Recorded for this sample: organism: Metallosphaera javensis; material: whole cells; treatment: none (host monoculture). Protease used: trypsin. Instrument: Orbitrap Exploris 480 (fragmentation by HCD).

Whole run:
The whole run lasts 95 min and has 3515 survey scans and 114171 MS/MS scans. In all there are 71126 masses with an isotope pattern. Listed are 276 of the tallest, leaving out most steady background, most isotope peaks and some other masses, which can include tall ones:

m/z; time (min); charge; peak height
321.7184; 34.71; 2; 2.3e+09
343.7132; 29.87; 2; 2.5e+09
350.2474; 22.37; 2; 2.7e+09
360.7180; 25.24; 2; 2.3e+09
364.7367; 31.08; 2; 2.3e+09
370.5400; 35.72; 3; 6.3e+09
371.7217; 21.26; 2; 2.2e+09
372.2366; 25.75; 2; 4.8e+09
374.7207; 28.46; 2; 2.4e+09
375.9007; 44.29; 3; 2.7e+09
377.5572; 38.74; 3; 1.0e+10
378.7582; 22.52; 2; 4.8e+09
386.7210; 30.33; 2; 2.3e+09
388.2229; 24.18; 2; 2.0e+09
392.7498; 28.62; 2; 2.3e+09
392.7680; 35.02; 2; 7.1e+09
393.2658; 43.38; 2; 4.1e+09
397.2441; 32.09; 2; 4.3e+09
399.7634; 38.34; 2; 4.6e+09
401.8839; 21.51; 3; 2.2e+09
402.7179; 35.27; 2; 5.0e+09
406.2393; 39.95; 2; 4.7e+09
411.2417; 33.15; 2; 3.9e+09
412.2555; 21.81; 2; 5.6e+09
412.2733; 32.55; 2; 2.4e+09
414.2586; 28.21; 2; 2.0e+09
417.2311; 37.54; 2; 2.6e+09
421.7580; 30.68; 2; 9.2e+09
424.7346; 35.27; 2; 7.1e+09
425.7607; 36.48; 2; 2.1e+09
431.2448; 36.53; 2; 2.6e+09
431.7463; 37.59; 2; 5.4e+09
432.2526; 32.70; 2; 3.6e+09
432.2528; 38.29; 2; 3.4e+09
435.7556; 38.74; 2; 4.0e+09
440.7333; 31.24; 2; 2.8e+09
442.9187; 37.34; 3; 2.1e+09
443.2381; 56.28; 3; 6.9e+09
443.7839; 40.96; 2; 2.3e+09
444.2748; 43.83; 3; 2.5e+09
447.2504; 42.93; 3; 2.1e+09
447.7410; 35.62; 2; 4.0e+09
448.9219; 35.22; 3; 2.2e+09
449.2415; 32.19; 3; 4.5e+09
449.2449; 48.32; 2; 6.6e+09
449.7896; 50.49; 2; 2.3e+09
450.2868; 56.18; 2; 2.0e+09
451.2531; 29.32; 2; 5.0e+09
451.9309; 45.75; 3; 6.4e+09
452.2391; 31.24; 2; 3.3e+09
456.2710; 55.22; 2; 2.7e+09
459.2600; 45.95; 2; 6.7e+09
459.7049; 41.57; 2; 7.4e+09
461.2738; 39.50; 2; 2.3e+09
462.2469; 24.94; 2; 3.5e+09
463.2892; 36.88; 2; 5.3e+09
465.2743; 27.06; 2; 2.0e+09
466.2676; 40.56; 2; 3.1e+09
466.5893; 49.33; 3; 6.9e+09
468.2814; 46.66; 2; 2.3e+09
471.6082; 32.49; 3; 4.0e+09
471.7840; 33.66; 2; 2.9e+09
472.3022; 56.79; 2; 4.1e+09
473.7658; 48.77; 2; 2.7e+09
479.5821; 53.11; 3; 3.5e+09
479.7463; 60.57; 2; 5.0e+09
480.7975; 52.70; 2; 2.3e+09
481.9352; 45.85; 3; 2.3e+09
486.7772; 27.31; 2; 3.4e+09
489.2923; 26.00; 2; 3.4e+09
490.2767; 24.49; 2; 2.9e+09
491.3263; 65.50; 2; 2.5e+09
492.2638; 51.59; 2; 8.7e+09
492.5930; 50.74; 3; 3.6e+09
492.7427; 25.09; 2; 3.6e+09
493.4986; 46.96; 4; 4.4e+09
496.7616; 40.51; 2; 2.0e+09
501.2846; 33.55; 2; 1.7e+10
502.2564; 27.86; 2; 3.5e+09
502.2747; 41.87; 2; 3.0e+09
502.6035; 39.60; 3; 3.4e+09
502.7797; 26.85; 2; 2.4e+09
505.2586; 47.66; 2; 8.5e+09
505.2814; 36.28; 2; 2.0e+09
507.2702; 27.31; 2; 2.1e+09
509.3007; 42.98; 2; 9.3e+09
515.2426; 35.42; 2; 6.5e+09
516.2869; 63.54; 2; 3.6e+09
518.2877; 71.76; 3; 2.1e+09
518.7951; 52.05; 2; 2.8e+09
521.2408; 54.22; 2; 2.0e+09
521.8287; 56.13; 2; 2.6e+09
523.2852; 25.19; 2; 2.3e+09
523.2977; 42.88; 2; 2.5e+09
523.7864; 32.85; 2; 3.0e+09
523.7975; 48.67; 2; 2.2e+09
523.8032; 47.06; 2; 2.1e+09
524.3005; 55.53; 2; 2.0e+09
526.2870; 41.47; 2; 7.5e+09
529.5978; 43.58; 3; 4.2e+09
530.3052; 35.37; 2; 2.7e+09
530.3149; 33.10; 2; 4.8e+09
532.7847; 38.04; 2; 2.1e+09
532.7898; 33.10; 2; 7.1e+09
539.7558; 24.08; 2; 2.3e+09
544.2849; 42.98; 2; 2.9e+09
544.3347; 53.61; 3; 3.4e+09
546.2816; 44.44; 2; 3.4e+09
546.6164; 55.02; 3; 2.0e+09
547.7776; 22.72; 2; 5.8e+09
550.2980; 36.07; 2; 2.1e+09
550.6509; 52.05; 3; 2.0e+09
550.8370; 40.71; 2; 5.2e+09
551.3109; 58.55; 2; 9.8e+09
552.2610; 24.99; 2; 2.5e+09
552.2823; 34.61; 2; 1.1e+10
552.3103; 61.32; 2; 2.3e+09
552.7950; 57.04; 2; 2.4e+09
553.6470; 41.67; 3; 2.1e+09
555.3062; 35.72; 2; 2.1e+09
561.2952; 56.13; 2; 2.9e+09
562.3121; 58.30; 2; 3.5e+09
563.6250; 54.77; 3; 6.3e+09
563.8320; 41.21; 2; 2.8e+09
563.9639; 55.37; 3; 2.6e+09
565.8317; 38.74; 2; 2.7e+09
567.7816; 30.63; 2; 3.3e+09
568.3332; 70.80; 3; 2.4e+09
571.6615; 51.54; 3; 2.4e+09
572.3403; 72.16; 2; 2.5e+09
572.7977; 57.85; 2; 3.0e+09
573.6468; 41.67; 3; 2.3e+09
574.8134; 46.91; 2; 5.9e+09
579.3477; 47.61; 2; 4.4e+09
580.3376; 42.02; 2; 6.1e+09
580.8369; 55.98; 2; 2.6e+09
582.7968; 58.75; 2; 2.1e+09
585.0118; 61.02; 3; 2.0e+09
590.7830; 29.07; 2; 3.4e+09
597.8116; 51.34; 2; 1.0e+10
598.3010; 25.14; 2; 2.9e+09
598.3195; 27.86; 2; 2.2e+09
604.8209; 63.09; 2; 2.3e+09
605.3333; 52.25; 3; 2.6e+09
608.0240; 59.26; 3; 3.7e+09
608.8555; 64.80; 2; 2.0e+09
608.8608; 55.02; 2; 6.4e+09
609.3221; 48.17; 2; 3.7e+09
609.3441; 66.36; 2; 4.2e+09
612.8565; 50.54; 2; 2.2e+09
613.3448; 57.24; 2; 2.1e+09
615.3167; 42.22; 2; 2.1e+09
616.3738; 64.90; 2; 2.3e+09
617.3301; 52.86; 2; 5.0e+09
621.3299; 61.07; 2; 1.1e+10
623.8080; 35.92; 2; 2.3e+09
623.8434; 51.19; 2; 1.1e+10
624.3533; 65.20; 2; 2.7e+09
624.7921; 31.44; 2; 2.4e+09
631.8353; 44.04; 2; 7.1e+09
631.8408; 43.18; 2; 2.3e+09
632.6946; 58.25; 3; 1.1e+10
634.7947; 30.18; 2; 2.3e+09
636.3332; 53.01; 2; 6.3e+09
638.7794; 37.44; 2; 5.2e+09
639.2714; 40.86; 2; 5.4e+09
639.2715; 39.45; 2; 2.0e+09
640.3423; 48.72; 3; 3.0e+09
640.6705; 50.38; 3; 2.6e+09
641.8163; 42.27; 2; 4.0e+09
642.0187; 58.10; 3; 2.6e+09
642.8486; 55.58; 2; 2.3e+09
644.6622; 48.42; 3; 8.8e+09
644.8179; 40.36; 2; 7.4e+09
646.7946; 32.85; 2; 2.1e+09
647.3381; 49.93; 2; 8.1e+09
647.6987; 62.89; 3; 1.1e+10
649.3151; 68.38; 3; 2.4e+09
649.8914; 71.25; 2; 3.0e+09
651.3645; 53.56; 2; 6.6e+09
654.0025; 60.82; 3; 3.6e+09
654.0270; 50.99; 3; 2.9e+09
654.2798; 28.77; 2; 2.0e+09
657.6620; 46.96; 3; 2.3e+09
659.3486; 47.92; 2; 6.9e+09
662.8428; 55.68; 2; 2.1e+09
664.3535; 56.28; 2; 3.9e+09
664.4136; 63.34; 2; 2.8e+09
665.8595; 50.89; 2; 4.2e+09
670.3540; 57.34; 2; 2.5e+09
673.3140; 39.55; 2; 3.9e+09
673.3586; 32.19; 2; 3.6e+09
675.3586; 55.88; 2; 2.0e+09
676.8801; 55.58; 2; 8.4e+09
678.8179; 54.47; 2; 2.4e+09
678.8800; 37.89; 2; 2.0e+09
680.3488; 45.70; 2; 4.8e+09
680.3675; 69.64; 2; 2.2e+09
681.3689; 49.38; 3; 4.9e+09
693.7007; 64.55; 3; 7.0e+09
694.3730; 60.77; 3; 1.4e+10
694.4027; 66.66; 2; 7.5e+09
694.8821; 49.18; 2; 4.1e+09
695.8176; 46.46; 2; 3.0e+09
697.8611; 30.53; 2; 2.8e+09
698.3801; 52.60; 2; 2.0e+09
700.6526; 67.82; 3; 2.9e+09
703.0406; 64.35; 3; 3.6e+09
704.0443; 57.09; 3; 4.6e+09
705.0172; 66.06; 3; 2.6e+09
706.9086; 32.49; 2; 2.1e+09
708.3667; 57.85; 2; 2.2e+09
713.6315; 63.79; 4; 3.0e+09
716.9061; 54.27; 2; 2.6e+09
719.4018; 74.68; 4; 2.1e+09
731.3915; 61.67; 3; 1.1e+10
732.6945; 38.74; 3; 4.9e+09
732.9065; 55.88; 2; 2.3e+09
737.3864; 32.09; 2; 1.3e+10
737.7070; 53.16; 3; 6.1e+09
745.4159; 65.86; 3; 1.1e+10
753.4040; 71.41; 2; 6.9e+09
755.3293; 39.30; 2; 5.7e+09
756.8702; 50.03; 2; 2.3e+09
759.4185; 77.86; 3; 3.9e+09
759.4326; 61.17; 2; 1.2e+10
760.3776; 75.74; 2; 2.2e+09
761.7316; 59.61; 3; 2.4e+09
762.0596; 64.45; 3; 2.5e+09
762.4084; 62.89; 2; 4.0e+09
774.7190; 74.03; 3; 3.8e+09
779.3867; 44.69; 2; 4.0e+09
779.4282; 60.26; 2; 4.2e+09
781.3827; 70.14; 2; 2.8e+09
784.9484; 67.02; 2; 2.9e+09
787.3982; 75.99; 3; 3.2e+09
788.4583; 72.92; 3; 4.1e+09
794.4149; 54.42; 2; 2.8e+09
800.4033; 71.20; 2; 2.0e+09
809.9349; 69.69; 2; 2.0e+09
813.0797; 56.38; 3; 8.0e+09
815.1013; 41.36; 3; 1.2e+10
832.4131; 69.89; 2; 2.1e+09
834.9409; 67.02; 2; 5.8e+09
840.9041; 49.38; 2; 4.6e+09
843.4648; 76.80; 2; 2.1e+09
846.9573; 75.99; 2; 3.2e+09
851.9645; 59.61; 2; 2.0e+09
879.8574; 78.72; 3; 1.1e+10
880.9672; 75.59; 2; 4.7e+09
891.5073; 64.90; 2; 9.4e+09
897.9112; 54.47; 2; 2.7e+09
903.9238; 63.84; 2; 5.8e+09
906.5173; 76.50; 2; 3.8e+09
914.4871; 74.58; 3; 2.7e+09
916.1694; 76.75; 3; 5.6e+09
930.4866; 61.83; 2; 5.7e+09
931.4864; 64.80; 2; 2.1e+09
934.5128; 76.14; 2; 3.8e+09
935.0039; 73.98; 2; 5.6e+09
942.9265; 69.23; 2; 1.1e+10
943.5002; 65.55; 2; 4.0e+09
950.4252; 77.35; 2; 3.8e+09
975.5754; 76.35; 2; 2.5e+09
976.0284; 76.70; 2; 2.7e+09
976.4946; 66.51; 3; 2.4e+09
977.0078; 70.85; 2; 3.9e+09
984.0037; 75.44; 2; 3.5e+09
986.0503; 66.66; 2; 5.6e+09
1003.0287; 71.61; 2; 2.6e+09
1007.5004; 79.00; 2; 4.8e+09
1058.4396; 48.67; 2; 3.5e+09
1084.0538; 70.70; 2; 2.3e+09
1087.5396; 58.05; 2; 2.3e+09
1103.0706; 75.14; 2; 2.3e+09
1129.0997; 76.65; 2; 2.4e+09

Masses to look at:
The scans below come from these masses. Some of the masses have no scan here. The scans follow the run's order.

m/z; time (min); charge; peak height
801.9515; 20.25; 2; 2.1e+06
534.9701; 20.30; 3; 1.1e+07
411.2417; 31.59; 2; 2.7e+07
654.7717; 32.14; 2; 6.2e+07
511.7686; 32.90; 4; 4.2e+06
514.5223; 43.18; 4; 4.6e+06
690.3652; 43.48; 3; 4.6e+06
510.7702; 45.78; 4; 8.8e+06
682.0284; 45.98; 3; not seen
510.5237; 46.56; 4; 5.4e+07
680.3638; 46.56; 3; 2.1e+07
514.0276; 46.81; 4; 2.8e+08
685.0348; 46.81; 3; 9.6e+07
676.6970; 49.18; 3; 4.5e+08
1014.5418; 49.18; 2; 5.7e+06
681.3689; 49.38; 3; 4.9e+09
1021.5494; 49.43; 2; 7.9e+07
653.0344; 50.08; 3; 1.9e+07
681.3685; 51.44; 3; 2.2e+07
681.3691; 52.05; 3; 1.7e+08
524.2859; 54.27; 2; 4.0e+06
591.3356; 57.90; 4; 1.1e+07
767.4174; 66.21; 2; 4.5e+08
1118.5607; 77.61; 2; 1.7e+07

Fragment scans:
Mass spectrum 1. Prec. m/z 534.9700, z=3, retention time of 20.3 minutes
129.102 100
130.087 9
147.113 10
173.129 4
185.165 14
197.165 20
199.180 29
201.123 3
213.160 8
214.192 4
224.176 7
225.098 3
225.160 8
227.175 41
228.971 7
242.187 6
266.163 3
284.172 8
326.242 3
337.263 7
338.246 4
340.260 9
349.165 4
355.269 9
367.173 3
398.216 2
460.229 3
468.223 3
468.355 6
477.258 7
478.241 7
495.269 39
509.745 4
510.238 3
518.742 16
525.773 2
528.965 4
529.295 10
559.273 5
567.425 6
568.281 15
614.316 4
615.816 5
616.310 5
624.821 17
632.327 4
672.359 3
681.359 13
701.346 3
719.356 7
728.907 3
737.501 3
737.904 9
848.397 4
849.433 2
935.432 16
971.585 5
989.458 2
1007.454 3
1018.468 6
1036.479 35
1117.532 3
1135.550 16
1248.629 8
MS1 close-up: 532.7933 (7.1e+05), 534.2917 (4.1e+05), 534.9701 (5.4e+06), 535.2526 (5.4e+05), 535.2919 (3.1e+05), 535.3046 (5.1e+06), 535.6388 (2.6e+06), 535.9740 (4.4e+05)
Assignment: KLILVTSESHPNHK (0.99)
Fragment annotation: 129.102 (y1-H2O) | 130.087 (y1-NH3) | 147.113 (y1) | 173.129 (int(VT-CO)) | 185.165 (int(LV-CO)) | 199.180 (int(LI-CO)) | 201.123 (int(VT)) | 213.160 (int(LV)) | 214.192 (a2) | 224.176 (b2-H2O) | 225.098 (int(SH)) | 225.160 (b2-NH3) | 227.175 (int(LI)) | 242.187 (b2) | 266.163 (y2-H2O) | 284.172 (y2) | 326.242 (int(ILV)) | 337.263 (b3-H2O) | 338.246 (b3-NH3) | 340.260 (int(LIL)) | 349.165 (int(HPN)) | 355.269 (b3) | 398.216 (y3) | 468.223 (y8^2) | 468.355 (b4) | 477.258 (y4-H2O) | 478.241 (y4-NH3) | 495.269 (y4) | 509.745 (y9-H2O^2) | 510.238 (y9-NH3^2) | 518.742 (y9^2) | 528.965 (precursor-H2O^3) | 529.295 (precursor-NH3^3) | 559.273 (y10-H2O^2) | 567.425 (b5) | 568.281 (y10^2) | 615.816 (y11-H2O^2) | 616.310 (y11-NH3^2) | 624.821 (y11^2) | 632.327 (y5) | 672.359 (y12-H2O^2) | 681.359 (y12^2) | 701.346 (y6-H2O) | 719.356 (y6) | 728.907 (b13^2) | 737.501 (b7-H2O) | 737.904 (y13^2) | 848.397 (y7) | 935.432 (y8) | 971.585 (b9) | 1018.468 (y9-H2O) | 1036.479 (y9) | 1117.532 (y10-H2O) | 1135.550 (y10) | 1248.629 (y11)

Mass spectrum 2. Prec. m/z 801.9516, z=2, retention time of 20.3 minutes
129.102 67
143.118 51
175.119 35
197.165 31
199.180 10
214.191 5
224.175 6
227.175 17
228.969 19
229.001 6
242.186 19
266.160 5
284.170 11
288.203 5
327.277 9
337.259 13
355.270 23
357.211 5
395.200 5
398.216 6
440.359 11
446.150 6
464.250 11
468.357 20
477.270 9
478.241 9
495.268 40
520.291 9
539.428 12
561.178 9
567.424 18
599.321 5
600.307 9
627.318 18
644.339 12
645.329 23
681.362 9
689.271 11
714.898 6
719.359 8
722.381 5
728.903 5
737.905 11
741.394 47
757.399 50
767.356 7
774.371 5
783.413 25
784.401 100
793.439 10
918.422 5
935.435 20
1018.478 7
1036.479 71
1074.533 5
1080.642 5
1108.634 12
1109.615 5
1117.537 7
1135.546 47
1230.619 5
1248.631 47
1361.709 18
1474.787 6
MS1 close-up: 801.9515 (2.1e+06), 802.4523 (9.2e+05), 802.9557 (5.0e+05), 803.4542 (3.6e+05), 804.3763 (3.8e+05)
The same neutral mass as scan 1, in a different charge state and at about the same time. Shared peaks include that scan's y4, y6, y8, y9, y10, y11, y12^2 and y13^2.
Assignment: KLILVTSESHPNHK (0.99)
Fragment annotation: 129.102 (y1-H2O) | 199.180 (int(LI-CO)) | 214.191 (a2) | 224.175 (b2-H2O) | 227.175 (int(LI)) | 242.186 (b2) | 266.160 (y2-H2O) | 284.170 (y2) | 327.277 (a3) | 337.259 (b3-H2O) | 355.270 (b3) | 398.216 (y3) | 440.359 (a4) | 468.357 (b4) | 478.241 (y4-NH3) | 495.268 (y4) | 539.428 (a5) | 567.424 (b5) | 681.362 (y12^2) | 719.359 (y6) | 728.903 (b13^2) | 737.905 (y13^2) | 793.439 (precursor-NH3^2) | 935.435 (y8) | 1018.478 (y9-H2O) | 1036.479 (y9) | 1080.642 (a10) | 1108.634 (b10) | 1117.537 (y10-H2O) | 1135.546 (y10) | 1230.619 (y11-H2O) | 1248.631 (y11) | 1361.709 (y12) | 1474.787 (y13)

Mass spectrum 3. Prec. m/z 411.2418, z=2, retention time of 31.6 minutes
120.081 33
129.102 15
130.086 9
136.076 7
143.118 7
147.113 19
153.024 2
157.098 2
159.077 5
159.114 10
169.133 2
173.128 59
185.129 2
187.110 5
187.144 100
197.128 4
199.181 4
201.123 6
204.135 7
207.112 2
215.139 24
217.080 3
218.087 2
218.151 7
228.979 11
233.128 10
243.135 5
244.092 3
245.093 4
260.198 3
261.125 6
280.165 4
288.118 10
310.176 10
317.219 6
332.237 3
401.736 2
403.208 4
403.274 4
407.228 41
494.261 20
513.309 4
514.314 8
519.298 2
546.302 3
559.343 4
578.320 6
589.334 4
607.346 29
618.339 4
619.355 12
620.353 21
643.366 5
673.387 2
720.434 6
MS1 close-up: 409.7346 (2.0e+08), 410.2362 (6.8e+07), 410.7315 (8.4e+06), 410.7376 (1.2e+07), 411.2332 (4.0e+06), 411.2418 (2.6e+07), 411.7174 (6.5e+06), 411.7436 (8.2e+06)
Assignment: TLLSPYK (0.99)
Fragment annotation: 129.102 (y1-H2O) | 130.086 (y1-NH3) | 136.076 (imm(Y)) | 147.113 (y1) | 173.128 (int(LS-CO)) | 187.144 (a2) | 197.128 (b2-H2O) | 201.123 (int(LS)) | 215.139 (b2) | 233.128 (int(PY-CO)) | 261.125 (int(PY)) | 310.176 (y2) | 407.228 (y3) | 494.261 (y4) | 589.334 (y5-H2O) | 607.346 (y5) | 720.434 (y6)

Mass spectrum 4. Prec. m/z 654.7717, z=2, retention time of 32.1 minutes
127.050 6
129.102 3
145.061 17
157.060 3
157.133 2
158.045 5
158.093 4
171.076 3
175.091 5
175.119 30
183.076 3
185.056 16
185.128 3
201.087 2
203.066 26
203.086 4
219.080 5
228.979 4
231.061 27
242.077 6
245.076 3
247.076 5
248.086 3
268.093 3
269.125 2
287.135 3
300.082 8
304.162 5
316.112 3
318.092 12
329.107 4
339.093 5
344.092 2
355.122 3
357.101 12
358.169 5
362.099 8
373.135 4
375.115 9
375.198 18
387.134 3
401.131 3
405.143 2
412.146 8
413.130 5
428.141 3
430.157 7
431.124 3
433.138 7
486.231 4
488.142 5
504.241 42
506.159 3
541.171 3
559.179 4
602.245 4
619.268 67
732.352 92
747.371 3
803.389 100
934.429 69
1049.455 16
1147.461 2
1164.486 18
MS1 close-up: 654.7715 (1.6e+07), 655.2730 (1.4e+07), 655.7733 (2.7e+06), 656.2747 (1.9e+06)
Assignment: not identified

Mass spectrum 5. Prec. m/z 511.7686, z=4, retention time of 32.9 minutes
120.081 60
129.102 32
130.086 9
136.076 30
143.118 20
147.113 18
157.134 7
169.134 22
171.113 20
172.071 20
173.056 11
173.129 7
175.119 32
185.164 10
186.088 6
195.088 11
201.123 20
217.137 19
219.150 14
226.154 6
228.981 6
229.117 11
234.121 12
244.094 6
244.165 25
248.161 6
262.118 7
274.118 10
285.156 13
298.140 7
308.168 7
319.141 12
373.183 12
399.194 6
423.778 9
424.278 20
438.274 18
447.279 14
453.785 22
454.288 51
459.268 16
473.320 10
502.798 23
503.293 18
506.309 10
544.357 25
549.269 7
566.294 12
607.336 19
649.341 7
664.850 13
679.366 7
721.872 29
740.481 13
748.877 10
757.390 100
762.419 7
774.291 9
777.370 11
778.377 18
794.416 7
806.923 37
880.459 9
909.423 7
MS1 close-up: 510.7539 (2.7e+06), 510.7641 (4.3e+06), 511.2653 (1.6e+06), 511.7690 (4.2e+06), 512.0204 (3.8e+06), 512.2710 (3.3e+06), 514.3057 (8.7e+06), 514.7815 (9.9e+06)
Assignment: IGNFVANDSDRDPVAAVKR (0.99)
Fragment annotation: 120.081 (imm(F)) | 143.118 (a2) | 171.113 (b2) | 172.071 (int(GN)) | 175.119 (y1) | 186.088 (int(AN)) | 262.118 (int(NF)) | 285.156 (b3) | 319.141 (int(GNF)) | 438.274 (int(PVAAV)) | 473.320 (y4) | 506.309 (y9^2) | 544.357 (y5) | 607.336 (y11^2) | 664.850 (y12^2) | 721.872 (y13^2) | 740.481 (y7) | 748.877 (y14-NH3^2) | 757.390 (y14^2) | 777.370 (b15-H2O^2) | 806.923 (y15^2) | 880.459 (y16^2)

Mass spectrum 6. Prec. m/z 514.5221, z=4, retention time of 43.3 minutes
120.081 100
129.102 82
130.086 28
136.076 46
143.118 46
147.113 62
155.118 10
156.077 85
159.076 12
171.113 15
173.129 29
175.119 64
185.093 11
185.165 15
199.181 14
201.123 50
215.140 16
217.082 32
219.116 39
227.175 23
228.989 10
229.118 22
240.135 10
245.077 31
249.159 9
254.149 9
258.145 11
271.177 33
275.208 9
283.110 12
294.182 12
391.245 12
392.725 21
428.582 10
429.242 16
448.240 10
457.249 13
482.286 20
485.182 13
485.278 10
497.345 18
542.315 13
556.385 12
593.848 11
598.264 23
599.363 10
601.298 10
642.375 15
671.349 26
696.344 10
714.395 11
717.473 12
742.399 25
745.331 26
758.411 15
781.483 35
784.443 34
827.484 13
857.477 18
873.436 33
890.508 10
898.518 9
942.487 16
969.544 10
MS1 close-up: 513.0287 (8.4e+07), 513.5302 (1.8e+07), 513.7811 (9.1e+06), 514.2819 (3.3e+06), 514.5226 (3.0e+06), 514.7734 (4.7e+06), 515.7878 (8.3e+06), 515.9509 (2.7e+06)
Assignment: M(ox)AHEIFIDLANNNPALKK (0.90)
Fragment annotation: 120.081 (imm(F)) | 129.102 (y1-H2O) | 130.086 (y1-NH3) | 147.113 (y1) | 275.208 (y2) | 485.182 (b4) | 485.278 (y9^2) | 556.385 (y5) | 598.264 (b5) | 745.331 (b6) | 898.518 (y8) | 969.544 (y9)

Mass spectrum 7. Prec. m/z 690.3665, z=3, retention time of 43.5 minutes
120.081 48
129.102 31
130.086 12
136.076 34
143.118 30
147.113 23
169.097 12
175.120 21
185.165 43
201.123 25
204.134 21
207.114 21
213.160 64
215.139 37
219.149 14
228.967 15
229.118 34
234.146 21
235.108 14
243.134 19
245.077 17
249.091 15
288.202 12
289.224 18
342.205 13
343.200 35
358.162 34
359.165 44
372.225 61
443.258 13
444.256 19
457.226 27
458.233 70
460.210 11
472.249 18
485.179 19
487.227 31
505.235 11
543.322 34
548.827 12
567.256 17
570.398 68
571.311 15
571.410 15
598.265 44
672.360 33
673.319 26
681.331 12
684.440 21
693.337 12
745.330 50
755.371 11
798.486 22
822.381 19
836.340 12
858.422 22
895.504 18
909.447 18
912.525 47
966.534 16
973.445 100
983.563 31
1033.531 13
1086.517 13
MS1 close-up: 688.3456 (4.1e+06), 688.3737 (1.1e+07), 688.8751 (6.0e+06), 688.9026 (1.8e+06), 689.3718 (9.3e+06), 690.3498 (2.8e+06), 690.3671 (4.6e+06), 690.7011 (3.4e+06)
Against scan 6, the neutral mass is about 14.02 Da heavier. The peaks in common include that scan's b4, b5, b6 and y1. Shifted by that mass: that scan's y2 to 289.224, y5 to 570.398, y8 to 912.525, y9 to 983.563.
Assignment: M(ox)AHEIFIDLANNNPALK(me)K (0.75); MAH(ox)EIFIDLANNNPALK(me)K (0.10)
The site of the modification is ambiguous.
Fragment annotation (best match): 120.081 (imm(F)) | 129.102 (y1-H2O) | 130.086 (y1-NH3) | 147.113 (y1) | 289.224 (y2) | 342.205 (int(IDL)) | 485.179 (b4) | 487.227 (b8^2) | 548.827 (y10^2) | 570.398 (y5) | 598.265 (b5) | 681.331 (b6-CH4SO) | 684.440 (y6) | 693.337 (b12^2) | 745.330 (b6) | 798.486 (y7) | 858.422 (b7) | 895.504 (y8-NH3) | 909.447 (b8-CH4SO) | 912.525 (y8) | 966.534 (y9-NH3) | 973.445 (b8) | 983.563 (y9) | 1086.517 (b9)

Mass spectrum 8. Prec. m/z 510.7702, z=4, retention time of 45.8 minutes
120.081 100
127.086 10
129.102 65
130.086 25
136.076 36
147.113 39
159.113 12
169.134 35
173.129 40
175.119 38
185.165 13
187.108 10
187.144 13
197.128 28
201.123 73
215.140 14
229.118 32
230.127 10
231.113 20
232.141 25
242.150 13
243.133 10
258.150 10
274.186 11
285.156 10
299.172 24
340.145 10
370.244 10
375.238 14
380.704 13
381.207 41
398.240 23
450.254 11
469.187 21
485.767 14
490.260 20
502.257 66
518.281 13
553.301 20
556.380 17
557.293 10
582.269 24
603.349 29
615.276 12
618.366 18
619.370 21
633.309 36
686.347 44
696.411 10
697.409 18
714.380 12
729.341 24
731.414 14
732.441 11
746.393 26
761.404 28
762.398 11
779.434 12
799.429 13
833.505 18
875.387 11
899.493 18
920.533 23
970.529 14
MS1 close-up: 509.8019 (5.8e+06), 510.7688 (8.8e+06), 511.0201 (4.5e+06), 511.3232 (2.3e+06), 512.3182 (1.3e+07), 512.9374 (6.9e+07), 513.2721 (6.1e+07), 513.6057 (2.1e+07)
Assignment: MAHEIFIDLAN(deam)NNPALKK (0.35); MAHEIFIDLANN(deam)NPALKK (0.30); MAHEIFIDLANNN(deam)PALKK (0.25)
The site of the modification is ambiguous.
Fragment annotation (best match): 120.081 (imm(F)) | 129.102 (y1-H2O) | 130.086 (y1-NH3) | 147.113 (y1) | 340.145 (b3) | 450.254 (y8^2) | 469.187 (b4) | 485.767 (y9^2) | 556.380 (y5) | 582.269 (b5) | 729.341 (b6) | 899.493 (y8) | 970.529 (y9)

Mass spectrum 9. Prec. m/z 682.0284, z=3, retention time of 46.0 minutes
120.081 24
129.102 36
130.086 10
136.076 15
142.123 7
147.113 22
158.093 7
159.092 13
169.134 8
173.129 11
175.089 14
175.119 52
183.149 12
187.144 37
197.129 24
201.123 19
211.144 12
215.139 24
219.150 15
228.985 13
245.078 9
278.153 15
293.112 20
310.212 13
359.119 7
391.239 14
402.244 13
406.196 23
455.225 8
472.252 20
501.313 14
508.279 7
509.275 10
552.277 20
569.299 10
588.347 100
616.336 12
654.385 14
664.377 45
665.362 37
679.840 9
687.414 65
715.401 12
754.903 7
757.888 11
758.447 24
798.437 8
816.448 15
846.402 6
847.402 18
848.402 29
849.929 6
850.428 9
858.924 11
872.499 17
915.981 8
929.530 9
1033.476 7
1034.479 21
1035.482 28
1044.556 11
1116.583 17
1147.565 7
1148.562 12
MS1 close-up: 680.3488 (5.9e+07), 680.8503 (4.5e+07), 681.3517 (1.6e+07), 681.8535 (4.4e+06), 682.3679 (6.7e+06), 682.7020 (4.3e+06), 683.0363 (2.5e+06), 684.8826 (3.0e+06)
Assignment: LTLW(ox)GNQGDEVKEGQIIK (0.35)
Fragment annotation: 129.102 (y1-H2O) | 130.086 (y1-NH3) | 147.113 (y1) | 159.092 (imm(W)) | 187.144 (y3^2) | 197.129 (b2-H2O) | 215.139 (b2) | 310.212 (b3-H2O) | 569.299 (b5-H2O) | 687.414 (y6) | 757.888 (y14^2) | 849.929 (y15-H2O^2) | 850.428 (y15-NH3^2) | 858.924 (y15^2)

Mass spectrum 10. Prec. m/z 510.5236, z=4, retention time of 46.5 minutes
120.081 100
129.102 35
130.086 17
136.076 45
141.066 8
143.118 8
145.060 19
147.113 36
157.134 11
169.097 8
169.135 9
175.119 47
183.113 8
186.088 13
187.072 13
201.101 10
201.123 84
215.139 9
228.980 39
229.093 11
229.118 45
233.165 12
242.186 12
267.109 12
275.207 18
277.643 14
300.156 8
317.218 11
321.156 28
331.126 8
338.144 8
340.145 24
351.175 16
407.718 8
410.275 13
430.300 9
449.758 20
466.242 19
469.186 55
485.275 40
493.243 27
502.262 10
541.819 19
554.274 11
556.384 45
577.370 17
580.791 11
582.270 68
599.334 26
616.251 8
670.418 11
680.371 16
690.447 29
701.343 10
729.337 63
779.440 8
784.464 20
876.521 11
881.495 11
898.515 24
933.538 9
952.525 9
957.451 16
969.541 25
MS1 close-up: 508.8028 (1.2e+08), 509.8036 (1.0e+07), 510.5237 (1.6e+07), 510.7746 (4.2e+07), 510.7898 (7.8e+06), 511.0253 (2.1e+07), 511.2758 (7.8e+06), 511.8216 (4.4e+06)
Relative to scan 6, the neutral mass is about 15.99 Da lighter. Shared peaks include that scan's y1, y2, y5, y8, y9 and y9^2. Shifted by that mass: scan 6's b4 to 469.186, b5 to 582.270, b6 to 729.337.
Assignment: MAHEIFIDLANNNPALKK (0.99)
Fragment annotation: 120.081 (imm(F)) | 129.102 (y1-H2O) | 130.086 (y1-NH3) | 147.113 (y1) | 169.097 (int(PA)) | 186.088 (int(AN)) | 201.123 (int(ID-CO)) | 229.093 (int(NN)) | 229.118 (int(ID)) | 242.186 (int(LK)) | 267.109 (int(HE)) | 275.207 (y2) | 300.156 (int(DLA)) | 338.144 (int(AHE)) | 340.145 (b3) | 410.275 (int(PALK)) | 449.758 (y8^2) | 469.186 (b4) | 485.275 (y9^2) | 541.819 (y10^2) | 554.274 (a5) | 556.384 (y5) | 582.270 (b5) | 599.334 (y11^2) | 670.418 (y6) | 701.343 (a6) | 729.337 (b6) | 784.464 (y7) | 881.495 (y8-NH3) | 898.515 (y8) | 952.525 (y9-NH3) | 957.451 (b8) | 969.541 (y9)

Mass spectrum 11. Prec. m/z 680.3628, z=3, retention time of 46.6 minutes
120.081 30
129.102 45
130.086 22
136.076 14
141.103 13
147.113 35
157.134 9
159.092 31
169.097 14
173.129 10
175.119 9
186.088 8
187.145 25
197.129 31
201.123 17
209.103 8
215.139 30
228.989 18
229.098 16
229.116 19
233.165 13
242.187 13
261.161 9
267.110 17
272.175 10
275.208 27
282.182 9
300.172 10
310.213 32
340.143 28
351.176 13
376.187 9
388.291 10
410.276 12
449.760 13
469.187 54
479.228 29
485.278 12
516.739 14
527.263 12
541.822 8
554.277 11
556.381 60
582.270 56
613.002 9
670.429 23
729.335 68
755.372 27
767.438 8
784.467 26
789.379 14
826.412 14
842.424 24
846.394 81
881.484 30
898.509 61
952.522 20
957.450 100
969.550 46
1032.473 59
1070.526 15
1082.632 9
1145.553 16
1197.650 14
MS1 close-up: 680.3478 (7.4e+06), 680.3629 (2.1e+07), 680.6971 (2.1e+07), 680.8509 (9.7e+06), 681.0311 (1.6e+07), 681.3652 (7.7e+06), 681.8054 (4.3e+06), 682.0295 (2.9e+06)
The same neutral mass as scan 10, in a different charge state and at about the same time. The peaks in common include scan 10's y5, y6, y7, y8, y8^2, y9, y9^2 and y10^2.
Assignment: MAHEIFIDLANNNPALKK (0.99)
Fragment annotation: 120.081 (imm(F)) | 129.102 (y1-H2O) | 130.086 (y1-NH3) | 141.103 (int(PA-CO)) | 147.113 (y1) | 169.097 (int(PA)) | 186.088 (int(AN)) | 201.123 (int(ID-CO)) | 209.103 (int(AH)) | 229.116 (int(ID)) | 233.165 (int(IF-CO)) | 242.187 (int(LK)) | 261.161 (int(IF)) | 267.110 (int(HE)) | 275.208 (y2) | 282.182 (int(PAL)) | 340.143 (b3) | 376.187 (int(FID)) | 388.291 (y3) | 410.276 (int(PALK)) | 449.760 (y8^2) | 469.187 (b4) | 479.228 (b8^2) | 485.278 (y9^2) | 527.263 (int(HEIF)) | 541.822 (y10^2) | 554.277 (a5) | 556.381 (y5) | 582.270 (b5) | 613.002 (y16^3) | 670.429 (y6) | 729.335 (b6) | 767.438 (y7-NH3) | 784.467 (y7) | 842.424 (b7) | 881.484 (y8-NH3) | 898.509 (y8) | 952.522 (y9-NH3) | 957.450 (b8) | 969.550 (y9) | 1070.526 (b9) | 1082.632 (y10) | 1197.650 (y11)

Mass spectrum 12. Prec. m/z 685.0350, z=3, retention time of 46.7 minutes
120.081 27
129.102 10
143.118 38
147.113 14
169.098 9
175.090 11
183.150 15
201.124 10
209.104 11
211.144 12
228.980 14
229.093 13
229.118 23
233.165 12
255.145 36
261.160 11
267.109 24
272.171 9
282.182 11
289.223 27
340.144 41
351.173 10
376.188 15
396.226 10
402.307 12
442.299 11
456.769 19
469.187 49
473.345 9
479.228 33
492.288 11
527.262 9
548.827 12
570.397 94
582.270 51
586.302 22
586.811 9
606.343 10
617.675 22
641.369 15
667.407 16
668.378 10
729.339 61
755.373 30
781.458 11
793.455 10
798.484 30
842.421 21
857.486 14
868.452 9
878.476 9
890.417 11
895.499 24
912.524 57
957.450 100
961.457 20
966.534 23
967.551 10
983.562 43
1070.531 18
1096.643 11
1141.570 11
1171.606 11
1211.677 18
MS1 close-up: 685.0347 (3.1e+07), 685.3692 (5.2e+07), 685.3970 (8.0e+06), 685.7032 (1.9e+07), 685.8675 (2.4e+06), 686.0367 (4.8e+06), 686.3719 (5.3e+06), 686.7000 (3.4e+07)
Relative to scan 11, this peptide measures about 14.02 Da heavier. The peaks in common include scan 11's b4, b5, b6, b7, b8, b8^2, b9 and y1. Moved by the same mass: scan 11's y2 to 289.223, y3 to 402.307, y5 to 570.397, y7 to 798.484, y8 to 912.524.
Assignment: MAHEIFIDLANNNPALK(me)K (0.90)
Fragment annotation: 120.081 (imm(F)) | 129.102 (y1-H2O) | 147.113 (y1) | 169.098 (int(PA)) | 175.090 (a2) | 201.124 (int(ID-CO)) | 209.104 (int(AH)) | 229.093 (int(NN)) | 229.118 (int(ID)) | 233.165 (int(IF-CO)) | 261.160 (int(IF)) | 267.109 (int(HE)) | 282.182 (int(PAL)) | 289.223 (y2) | 340.144 (b3) | 376.188 (int(FID)) | 396.226 (int(NPAL)) | 402.307 (y3) | 456.769 (y8^2) | 469.187 (b4) | 473.345 (y4) | 479.228 (b8^2) | 492.288 (y9^2) | 527.262 (int(HEIF)) | 548.827 (y10^2) | 570.397 (y5) | 582.270 (b5) | 606.343 (y11^2) | 617.675 (y16^3) | 667.407 (y6-NH3) | 729.339 (b6) | 781.458 (y7-NH3) | 798.484 (y7) | 842.421 (b7) | 857.486 (y15^2) | 895.499 (y8-NH3) | 912.524 (y8) | 957.450 (b8) | 966.534 (y9-NH3) | 983.562 (y9) | 1070.531 (b9) | 1096.643 (y10) | 1141.570 (b10) | 1211.677 (y11)

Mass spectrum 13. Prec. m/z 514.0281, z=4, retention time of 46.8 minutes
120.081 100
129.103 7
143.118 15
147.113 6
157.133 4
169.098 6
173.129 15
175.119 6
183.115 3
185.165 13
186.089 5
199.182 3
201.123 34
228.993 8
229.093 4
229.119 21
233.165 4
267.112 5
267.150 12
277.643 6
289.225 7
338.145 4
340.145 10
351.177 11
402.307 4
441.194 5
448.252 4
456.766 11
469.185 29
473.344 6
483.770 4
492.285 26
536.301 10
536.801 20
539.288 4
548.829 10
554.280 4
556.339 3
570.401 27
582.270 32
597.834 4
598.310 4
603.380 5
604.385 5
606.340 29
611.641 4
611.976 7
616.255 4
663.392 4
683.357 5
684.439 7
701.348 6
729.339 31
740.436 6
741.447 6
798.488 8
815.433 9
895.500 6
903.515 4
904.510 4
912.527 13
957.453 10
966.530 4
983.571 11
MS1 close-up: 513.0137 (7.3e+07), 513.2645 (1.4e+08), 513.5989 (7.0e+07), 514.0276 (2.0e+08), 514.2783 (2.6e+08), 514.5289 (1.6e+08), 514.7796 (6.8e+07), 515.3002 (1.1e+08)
The same neutral mass as scan 12, at another charge and at about the same time. The peaks in common include scan 12's y5, y7, y8, y8^2, y9, y9^2, y10^2 and y11^2.
Assignment: MAHEIFIDLANNNPALK(me)K (0.90)
Fragment annotation: 120.081 (imm(F)) | 129.103 (y1-H2O) | 147.113 (y1) | 169.098 (int(PA)) | 186.089 (int(AN)) | 201.123 (int(ID-CO)) | 229.093 (int(NN)) | 229.119 (int(ID)) | 289.225 (y2) | 338.145 (int(AHE)) | 340.145 (b3) | 402.307 (y3) | 441.194 (a4) | 448.252 (y8-NH3^2) | 456.766 (y8^2) | 469.185 (b4) | 473.344 (y4) | 483.770 (y9-NH3^2) | 492.285 (y9^2) | 548.829 (y10^2) | 554.280 (a5) | 570.401 (y5) | 582.270 (b5) | 597.834 (y11-NH3^2) | 606.340 (y11^2) | 684.439 (y6) | 701.348 (a6) | 729.339 (b6) | 798.488 (y7) | 895.500 (y8-NH3) | 912.527 (y8) | 957.453 (b8) | 966.530 (y9-NH3) | 983.571 (y9)

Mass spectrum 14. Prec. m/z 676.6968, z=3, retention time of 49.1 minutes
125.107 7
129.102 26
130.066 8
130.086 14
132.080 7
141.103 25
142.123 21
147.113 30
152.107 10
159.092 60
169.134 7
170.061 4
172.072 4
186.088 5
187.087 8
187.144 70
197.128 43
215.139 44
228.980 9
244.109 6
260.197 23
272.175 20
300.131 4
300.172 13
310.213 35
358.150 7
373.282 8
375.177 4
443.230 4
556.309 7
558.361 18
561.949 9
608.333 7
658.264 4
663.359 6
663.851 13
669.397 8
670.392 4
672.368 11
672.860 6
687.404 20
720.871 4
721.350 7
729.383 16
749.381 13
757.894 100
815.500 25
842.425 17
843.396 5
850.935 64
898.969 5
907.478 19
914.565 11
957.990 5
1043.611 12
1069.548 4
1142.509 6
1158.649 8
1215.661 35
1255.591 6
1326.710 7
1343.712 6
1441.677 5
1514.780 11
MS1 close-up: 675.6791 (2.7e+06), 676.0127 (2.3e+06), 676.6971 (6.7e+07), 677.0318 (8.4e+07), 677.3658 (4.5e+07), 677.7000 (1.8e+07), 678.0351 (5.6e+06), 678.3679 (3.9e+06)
Assignment: LTLWGNQGDEVKEGQIIK (0.99)
Fragment annotation: 129.102 (y1-H2O) | 130.086 (y1-NH3) | 147.113 (y1) | 159.092 (imm(W)) | 172.072 (int(GN)) | 186.088 (int(QG)) | 187.144 (y3^2) | 197.128 (b2-H2O) | 215.139 (b2) | 244.109 (int(WG)) | 260.197 (y2) | 272.175 (int(LW-CO)) | 300.131 (int(GNQ)) | 300.172 (int(LW)) | 310.213 (b3-H2O) | 358.150 (int(WGN)) | 373.282 (y3) | 558.361 (y5) | 608.333 (y11^2) | 663.359 (y12-H2O^2) | 663.851 (y12-NH3^2) | 669.397 (y6-H2O) | 672.368 (y12^2) | 687.404 (y6) | 720.871 (y13-NH3^2) | 729.383 (y13^2) | 749.381 (y14-NH3^2) | 757.894 (y14^2) | 815.500 (y7) | 842.425 (y15-NH3^2) | 850.935 (y15^2) | 898.969 (y16-NH3^2) | 907.478 (y16^2) | 914.565 (y8) | 1043.611 (y9) | 1215.661 (y11) | 1343.712 (y12) | 1514.780 (y14)

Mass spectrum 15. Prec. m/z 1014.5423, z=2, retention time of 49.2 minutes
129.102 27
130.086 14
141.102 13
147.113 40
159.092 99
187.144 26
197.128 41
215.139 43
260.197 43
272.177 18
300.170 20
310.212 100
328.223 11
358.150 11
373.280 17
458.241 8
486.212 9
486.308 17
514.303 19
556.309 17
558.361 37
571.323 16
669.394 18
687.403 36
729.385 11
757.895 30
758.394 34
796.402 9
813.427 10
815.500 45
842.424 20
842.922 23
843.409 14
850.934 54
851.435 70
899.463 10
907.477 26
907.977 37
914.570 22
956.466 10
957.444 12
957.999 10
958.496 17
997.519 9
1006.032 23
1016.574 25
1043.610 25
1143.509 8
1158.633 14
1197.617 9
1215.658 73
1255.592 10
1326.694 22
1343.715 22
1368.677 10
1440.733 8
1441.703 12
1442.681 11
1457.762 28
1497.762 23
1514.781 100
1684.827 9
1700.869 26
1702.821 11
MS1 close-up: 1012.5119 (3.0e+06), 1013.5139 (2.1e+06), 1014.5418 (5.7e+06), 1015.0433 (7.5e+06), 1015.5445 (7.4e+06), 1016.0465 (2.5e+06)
The same neutral mass as scan 14, in a different charge state and at about the same time. Recurring here: that scan's y9, y11, y12, y13^2, y14, y14^2, y15^2 and y16^2.
Assignment: LTLWGNQGDEVKEGQIIK (0.99)
Fragment annotation: 129.102 (y1-H2O) | 130.086 (y1-NH3) | 147.113 (y1) | 159.092 (imm(W)) | 187.144 (a2) | 197.128 (b2-H2O) | 215.139 (b2) | 260.197 (y2) | 272.177 (int(LW-CO)) | 300.170 (int(LW)) | 310.212 (b3-H2O) | 328.223 (b3) | 358.150 (int(WGN)) | 373.280 (y3) | 458.241 (int(TLWG)) | 486.212 (int(WGNQ)) | 486.308 (a4) | 514.303 (b4) | 558.361 (y5) | 571.323 (b5) | 669.394 (y6-H2O) | 687.403 (y6) | 729.385 (y13^2) | 757.895 (y14^2) | 758.394 (y14^2 isotope) | 796.402 (b7-NH3) | 813.427 (b7) | 815.500 (y7) | 842.424 (y15-NH3^2) | 842.922 (y15-NH3^2 isotope) | 850.934 (y15^2) | 851.435 (y15^2 isotope) | 907.477 (y16^2) | 907.977 (y16^2 isotope) | 914.570 (y8) | 957.999 (y17^2) | 958.496 (y17^2 isotope) | 1006.032 (precursor-NH3^2) | 1043.610 (y9) | 1158.633 (y10) | 1215.658 (y11) | 1326.694 (y12-NH3) | 1343.715 (y12) | 1440.733 (y13-NH3) | 1457.762 (y13) | 1497.762 (y14-NH3) | 1514.781 (y14) | 1700.869 (y15)

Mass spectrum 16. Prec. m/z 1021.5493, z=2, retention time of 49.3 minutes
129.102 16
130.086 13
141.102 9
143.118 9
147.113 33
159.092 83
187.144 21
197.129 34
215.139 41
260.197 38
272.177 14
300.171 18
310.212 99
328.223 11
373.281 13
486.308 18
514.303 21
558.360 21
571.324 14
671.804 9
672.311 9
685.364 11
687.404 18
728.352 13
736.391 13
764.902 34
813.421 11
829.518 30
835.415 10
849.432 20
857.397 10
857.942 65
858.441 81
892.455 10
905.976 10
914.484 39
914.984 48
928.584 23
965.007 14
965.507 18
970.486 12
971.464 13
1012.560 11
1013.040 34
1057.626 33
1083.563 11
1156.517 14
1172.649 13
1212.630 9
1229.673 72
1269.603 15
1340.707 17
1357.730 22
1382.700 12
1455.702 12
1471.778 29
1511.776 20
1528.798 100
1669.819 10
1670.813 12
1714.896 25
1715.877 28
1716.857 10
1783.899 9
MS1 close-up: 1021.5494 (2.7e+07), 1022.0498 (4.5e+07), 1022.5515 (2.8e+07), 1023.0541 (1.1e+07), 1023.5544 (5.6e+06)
Compared with scan 15, the neutral mass is about 14.01 Da heavier. The peaks in common include scan 15's b4, b5, b7, y1, y2, y3, y5 and y6. Shifted by that mass: scan 15's y7 to 829.518, y8 to 928.584, y9 to 1057.626, y10 to 1172.649, y11 to 1229.673.
Assignment: LTLWGNQGDEVK(me)EGQIIK (0.90)
Fragment annotation: 129.102 (y1-H2O) | 130.086 (y1-NH3) | 147.113 (y1) | 159.092 (imm(W)) | 187.144 (a2) | 197.129 (b2-H2O) | 215.139 (b2) | 260.197 (y2) | 272.177 (int(LW-CO)) | 300.171 (int(LW)) | 310.212 (b3-H2O) | 328.223 (b3) | 373.281 (y3) | 486.308 (a4) | 514.303 (b4) | 558.360 (y5) | 571.324 (b5) | 685.364 (b6) | 687.404 (y6) | 736.391 (y13^2) | 764.902 (y14^2) | 813.421 (b7) | 829.518 (y7) | 835.415 (b15^2) | 849.432 (y15-NH3^2) | 857.942 (y15^2) | 858.441 (y15^2 isotope) | 905.976 (y16-NH3^2) | 914.484 (y16^2) | 914.984 (y16^2 isotope) | 928.584 (y8) | 965.007 (y17^2) | 965.507 (y17^2 isotope) | 1013.040 (precursor-NH3^2) | 1057.626 (y9) | 1172.649 (y10) | 1229.673 (y11) | 1340.707 (y12-NH3) | 1357.730 (y12) | 1471.778 (y13) | 1511.776 (y14-NH3) | 1528.798 (y14) | 1669.819 (b15) | 1670.813 (b15 isotope)

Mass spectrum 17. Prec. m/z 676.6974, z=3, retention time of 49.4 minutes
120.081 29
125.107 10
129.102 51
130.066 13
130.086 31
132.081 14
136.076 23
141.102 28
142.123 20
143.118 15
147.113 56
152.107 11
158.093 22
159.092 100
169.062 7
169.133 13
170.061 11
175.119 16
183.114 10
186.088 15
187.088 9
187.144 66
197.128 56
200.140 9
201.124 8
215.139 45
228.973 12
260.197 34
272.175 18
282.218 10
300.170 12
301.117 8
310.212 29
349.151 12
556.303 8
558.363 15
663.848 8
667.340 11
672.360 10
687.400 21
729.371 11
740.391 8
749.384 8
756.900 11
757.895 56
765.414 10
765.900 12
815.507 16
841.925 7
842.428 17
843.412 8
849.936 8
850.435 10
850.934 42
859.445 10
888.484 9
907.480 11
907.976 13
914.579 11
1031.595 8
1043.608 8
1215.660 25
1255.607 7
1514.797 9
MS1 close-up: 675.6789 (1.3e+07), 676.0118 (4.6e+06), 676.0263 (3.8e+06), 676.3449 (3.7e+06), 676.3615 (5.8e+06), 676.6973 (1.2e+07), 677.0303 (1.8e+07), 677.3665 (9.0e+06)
Same neutral mass as scan 15, in a different charge state and at about the same time. Recurring here: that scan's y7, y8, y9, y11, y14, y14^2, y15^2 and y16^2.
Assignment: LTLWGNQGDEVKEGQIIK (0.99)
Fragment annotation: 129.102 (y1-H2O) | 130.086 (y1-NH3) | 147.113 (y1) | 158.093 (int(QG-CO)) | 159.092 (imm(W)) | 186.088 (int(QG)) | 187.144 (y3^2) | 197.128 (b2-H2O) | 215.139 (b2) | 260.197 (y2) | 272.175 (int(LW-CO)) | 300.170 (int(LW)) | 301.117 (int(QGD)) | 310.212 (b3-H2O) | 558.363 (y5) | 663.848 (y12-NH3^2) | 672.360 (y12^2) | 687.400 (y6) | 749.384 (y14-NH3^2) | 757.895 (y14^2) | 815.507 (y7) | 841.925 (y15-H2O^2) | 842.428 (y15-NH3^2) | 850.934 (y15^2) | 907.480 (y16^2) | 907.976 (y16^2 isotope) | 914.579 (y8) | 1043.608 (y9) | 1215.660 (y11) | 1514.797 (y14)

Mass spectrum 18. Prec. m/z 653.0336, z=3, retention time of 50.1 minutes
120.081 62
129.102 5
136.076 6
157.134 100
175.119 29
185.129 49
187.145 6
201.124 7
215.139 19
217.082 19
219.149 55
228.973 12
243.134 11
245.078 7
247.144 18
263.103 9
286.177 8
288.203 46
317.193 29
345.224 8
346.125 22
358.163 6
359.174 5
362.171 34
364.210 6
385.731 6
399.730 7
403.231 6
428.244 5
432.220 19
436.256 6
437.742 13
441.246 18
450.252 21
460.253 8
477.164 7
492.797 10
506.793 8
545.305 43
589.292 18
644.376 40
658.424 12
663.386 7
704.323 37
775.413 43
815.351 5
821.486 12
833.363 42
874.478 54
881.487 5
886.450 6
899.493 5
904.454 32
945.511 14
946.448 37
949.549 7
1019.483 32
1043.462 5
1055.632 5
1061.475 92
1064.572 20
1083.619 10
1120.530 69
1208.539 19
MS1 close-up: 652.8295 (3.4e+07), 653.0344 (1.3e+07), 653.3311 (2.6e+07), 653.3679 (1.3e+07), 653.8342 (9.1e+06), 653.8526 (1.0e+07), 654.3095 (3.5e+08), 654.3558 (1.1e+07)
Assignment: not identified

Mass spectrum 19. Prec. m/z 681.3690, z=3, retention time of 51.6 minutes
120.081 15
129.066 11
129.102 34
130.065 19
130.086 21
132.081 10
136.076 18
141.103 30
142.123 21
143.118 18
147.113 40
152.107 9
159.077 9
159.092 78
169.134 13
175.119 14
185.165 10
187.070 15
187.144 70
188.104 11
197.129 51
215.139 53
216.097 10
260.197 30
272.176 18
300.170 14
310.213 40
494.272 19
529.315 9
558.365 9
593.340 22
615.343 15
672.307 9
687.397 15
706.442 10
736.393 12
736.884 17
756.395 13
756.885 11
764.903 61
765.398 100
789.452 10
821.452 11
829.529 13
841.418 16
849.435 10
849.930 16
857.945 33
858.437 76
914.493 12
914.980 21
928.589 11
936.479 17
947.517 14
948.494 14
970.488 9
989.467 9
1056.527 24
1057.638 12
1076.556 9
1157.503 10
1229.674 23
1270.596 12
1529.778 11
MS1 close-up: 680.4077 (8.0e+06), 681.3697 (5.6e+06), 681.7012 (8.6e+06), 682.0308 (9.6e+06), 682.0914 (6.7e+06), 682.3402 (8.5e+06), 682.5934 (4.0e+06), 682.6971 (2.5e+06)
Same neutral mass as scan 16, in a different charge state, but 2 min later. Shared peaks include that scan's y7, y8, y9, y11, y13^2, y14^2, y15^2 and y16^2.
Assignment: LTLWGNQGDEVK(me)EGQIIK (0.90)
Fragment annotation: 129.102 (y1-H2O) | 130.086 (y1-NH3) | 147.113 (y1) | 159.077 (int(EG-CO)) | 159.092 (imm(W)) | 187.070 (int(EG)) | 187.144 (y3^2) | 197.129 (b2-H2O) | 215.139 (b2) | 260.197 (y2) | 272.176 (int(LW-CO)) | 300.170 (int(LW)) | 310.213 (b3-H2O) | 529.315 (y9^2) | 558.365 (y5) | 615.343 (y11^2) | 687.397 (y6) | 736.393 (y13^2) | 756.395 (y14-NH3^2) | 764.903 (y14^2) | 765.398 (y14^2 isotope) | 829.529 (y7) | 849.435 (y15-NH3^2) | 849.930 (y15-NH3^2 isotope) | 857.945 (y15^2) | 914.493 (y16^2) | 928.589 (y8) | 948.494 (b17^2) | 1057.638 (y9) | 1229.674 (y11)

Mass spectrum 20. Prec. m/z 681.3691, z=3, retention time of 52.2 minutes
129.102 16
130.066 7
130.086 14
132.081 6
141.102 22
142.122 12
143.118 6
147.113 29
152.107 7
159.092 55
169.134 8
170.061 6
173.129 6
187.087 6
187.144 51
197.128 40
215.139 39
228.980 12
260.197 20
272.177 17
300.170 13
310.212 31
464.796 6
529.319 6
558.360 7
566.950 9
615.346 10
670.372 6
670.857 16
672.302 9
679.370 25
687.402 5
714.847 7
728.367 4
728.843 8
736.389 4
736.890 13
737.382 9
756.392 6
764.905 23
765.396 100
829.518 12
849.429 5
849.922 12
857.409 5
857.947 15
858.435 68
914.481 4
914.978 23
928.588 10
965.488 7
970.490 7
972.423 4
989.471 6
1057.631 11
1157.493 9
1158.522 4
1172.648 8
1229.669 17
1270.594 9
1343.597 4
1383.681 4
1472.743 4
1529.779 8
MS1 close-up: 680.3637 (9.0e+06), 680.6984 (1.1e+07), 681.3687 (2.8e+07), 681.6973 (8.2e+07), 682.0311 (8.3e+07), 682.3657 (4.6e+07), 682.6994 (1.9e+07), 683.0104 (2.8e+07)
The same precursor as scan 19. Shared peaks include scan 19's y9, y9^2, y11, y11^2, y13^2, y14^2, y15^2 and y16^2.
Assignment: LTLWGNQGDEVK(me)EGQIIK (0.90)
Fragment annotation: 129.102 (y1-H2O) | 130.086 (y1-NH3) | 147.113 (y1) | 159.092 (imm(W)) | 187.144 (y3^2) | 197.128 (b2-H2O) | 215.139 (b2) | 260.197 (y2) | 272.177 (int(LW-CO)) | 300.170 (int(LW)) | 310.212 (b3-H2O) | 464.796 (y8^2) | 529.319 (y9^2) | 558.360 (y5) | 615.346 (y11^2) | 670.372 (y6-NH3) | 670.857 (y12-NH3^2) | 679.370 (y12^2) | 687.402 (y6) | 736.389 (y13^2) | 756.392 (y14-NH3^2) | 764.905 (y14^2) | 829.518 (y7) | 849.429 (y15-NH3^2) | 857.947 (y15^2) | 914.481 (y16^2) | 928.588 (y8) | 1057.631 (y9) | 1172.648 (y10) | 1229.669 (y11)

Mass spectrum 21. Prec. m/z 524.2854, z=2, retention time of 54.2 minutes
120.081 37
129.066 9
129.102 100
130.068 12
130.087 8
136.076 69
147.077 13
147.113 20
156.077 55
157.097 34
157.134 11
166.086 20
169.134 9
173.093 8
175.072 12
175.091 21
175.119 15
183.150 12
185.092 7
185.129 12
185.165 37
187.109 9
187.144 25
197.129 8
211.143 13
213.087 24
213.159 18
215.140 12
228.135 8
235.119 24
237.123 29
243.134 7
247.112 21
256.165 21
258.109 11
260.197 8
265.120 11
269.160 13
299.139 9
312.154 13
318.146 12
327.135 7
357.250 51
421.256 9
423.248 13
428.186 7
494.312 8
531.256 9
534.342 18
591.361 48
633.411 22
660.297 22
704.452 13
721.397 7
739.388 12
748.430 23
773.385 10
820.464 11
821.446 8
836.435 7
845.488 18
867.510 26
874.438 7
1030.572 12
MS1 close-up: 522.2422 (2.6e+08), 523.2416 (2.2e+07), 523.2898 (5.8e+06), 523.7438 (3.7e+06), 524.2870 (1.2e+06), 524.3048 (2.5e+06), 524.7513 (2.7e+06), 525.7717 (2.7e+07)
Assignment: MAPDVLVFR (0.90)
Fragment annotation: 120.081 (imm(F)) | 175.091 (a2) | 175.119 (y1) | 421.256 (y3) | 423.248 (y7^2) | 534.342 (y4) | 633.411 (y5) | 748.430 (y6) | 845.488 (y7)

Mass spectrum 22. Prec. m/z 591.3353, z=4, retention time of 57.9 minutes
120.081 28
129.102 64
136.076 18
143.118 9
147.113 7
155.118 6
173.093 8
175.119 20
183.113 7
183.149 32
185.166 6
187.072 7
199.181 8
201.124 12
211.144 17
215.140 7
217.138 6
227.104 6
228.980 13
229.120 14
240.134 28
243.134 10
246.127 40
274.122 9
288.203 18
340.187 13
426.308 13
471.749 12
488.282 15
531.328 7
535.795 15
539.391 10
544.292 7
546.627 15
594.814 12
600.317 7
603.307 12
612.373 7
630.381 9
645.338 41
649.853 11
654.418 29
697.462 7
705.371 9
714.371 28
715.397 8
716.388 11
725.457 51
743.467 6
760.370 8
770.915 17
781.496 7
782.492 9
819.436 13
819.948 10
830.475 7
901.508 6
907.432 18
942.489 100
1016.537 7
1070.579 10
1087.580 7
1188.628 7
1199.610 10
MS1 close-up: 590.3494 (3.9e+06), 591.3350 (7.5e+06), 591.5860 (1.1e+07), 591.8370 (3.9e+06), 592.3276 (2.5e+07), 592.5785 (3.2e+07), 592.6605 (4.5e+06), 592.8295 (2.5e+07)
Assignment: KIALIDAPLEVEKPELDAEIR (0.99)
Fragment annotation: 175.119 (y1) | 183.149 (int(PL-CO)) | 187.072 (int(DA)) | 201.124 (int(ID-CO)) | 211.144 (int(PL)) | 215.140 (int(LE-CO)) | 227.104 (int(PE)) | 229.120 (int(ID)) | 243.134 (int(LE)) | 288.203 (y2) | 340.187 (int(PLE)) | 426.308 (b4) | 471.749 (y8^2) | 488.282 (y4) | 535.795 (y9^2) | 539.391 (b5) | 546.627 (y14^3) | 600.317 (y10^2) | 603.307 (y5) | 649.853 (y11^2) | 654.418 (b6) | 697.462 (a7) | 705.371 (y12-H2O^2) | 714.371 (y12^2) | 716.388 (y6) | 725.457 (b7) | 770.915 (y13^2) | 819.436 (y14^2) | 942.489 (y8) | 1070.579 (y9) | 1199.610 (y10)

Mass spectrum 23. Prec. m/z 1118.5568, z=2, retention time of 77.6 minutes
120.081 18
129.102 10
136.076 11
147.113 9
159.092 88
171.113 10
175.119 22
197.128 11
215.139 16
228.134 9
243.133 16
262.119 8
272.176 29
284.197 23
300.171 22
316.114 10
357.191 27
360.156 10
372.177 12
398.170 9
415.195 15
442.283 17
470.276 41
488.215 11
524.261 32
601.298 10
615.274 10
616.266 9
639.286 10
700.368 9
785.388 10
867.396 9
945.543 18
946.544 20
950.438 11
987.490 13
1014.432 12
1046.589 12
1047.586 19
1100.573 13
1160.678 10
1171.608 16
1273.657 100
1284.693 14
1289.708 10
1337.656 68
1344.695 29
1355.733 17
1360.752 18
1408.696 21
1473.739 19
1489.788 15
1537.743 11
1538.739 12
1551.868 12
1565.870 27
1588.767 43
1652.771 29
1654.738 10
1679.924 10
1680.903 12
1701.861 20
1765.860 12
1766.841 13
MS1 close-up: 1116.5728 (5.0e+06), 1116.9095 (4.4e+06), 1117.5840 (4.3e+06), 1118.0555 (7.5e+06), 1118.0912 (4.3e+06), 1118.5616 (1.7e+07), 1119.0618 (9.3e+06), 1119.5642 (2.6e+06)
Assignment: IGIWIDEAPLIM(ox)EVDYWR selected as M+1 (0.90)
Fragment annotation: 136.076 (imm(Y)) | 159.092 (imm(W)) | 171.113 (b2) | 175.119 (y1) | 284.197 (b3) | 316.114 (int(DEA)) | 357.191 (int(GIW)) | 415.195 (int(WID)) | 442.283 (a4) | 470.276 (b4) | 524.261 (y3) | 639.286 (y4) | 867.396 (y6) | 950.438 (y7-CH4SO) | 1014.432 (y7) | 1273.657 (y10-CH4SO) | 1337.656 (y10) | 1344.695 (y11-CH4SO) | 1408.696 (y11) | 1473.739 (y12-CH4SO) | 1537.743 (y12) | 1538.739 (y12 isotope) | 1588.767 (y13-CH4SO) | 1652.771 (y13) | 1765.860 (y14)

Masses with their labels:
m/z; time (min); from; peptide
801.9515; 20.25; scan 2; KLILVTSESHPNHK
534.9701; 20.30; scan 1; KLILVTSESHPNHK
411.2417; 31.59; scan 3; TLLSPYK
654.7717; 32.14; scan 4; unknown
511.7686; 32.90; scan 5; IGNFVANDSDRDPVAAVKR
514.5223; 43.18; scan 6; M(ox)AHEIFIDLANNNPALKK
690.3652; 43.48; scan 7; M(ox)AHEIFIDLANNNPALK(me)K (site uncertain)
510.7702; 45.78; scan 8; MAHEIFIDLAN(deam)NNPALKK (site uncertain)
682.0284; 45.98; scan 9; LTLW(ox)GNQGDEVKEGQIIK (only a guess)
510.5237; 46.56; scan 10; MAHEIFIDLANNNPALKK
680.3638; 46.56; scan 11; MAHEIFIDLANNNPALKK
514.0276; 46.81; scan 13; MAHEIFIDLANNNPALK(me)K
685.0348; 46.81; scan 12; MAHEIFIDLANNNPALK(me)K
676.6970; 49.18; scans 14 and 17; LTLWGNQGDEVKEGQIIK
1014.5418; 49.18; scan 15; LTLWGNQGDEVKEGQIIK
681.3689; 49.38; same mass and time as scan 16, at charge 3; LTLWGNQGDEVK(me)EGQIIK
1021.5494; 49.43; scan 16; LTLWGNQGDEVK(me)EGQIIK
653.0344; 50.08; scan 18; unknown
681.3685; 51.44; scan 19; LTLWGNQGDEVK(me)EGQIIK
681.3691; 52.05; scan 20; LTLWGNQGDEVK(me)EGQIIK
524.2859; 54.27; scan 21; MAPDVLVFR
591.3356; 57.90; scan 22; KIALIDAPLEVEKPELDAEIR
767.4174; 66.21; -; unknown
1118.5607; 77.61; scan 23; IGIWIDEAPLIM(ox)EVDYWR selected as M+1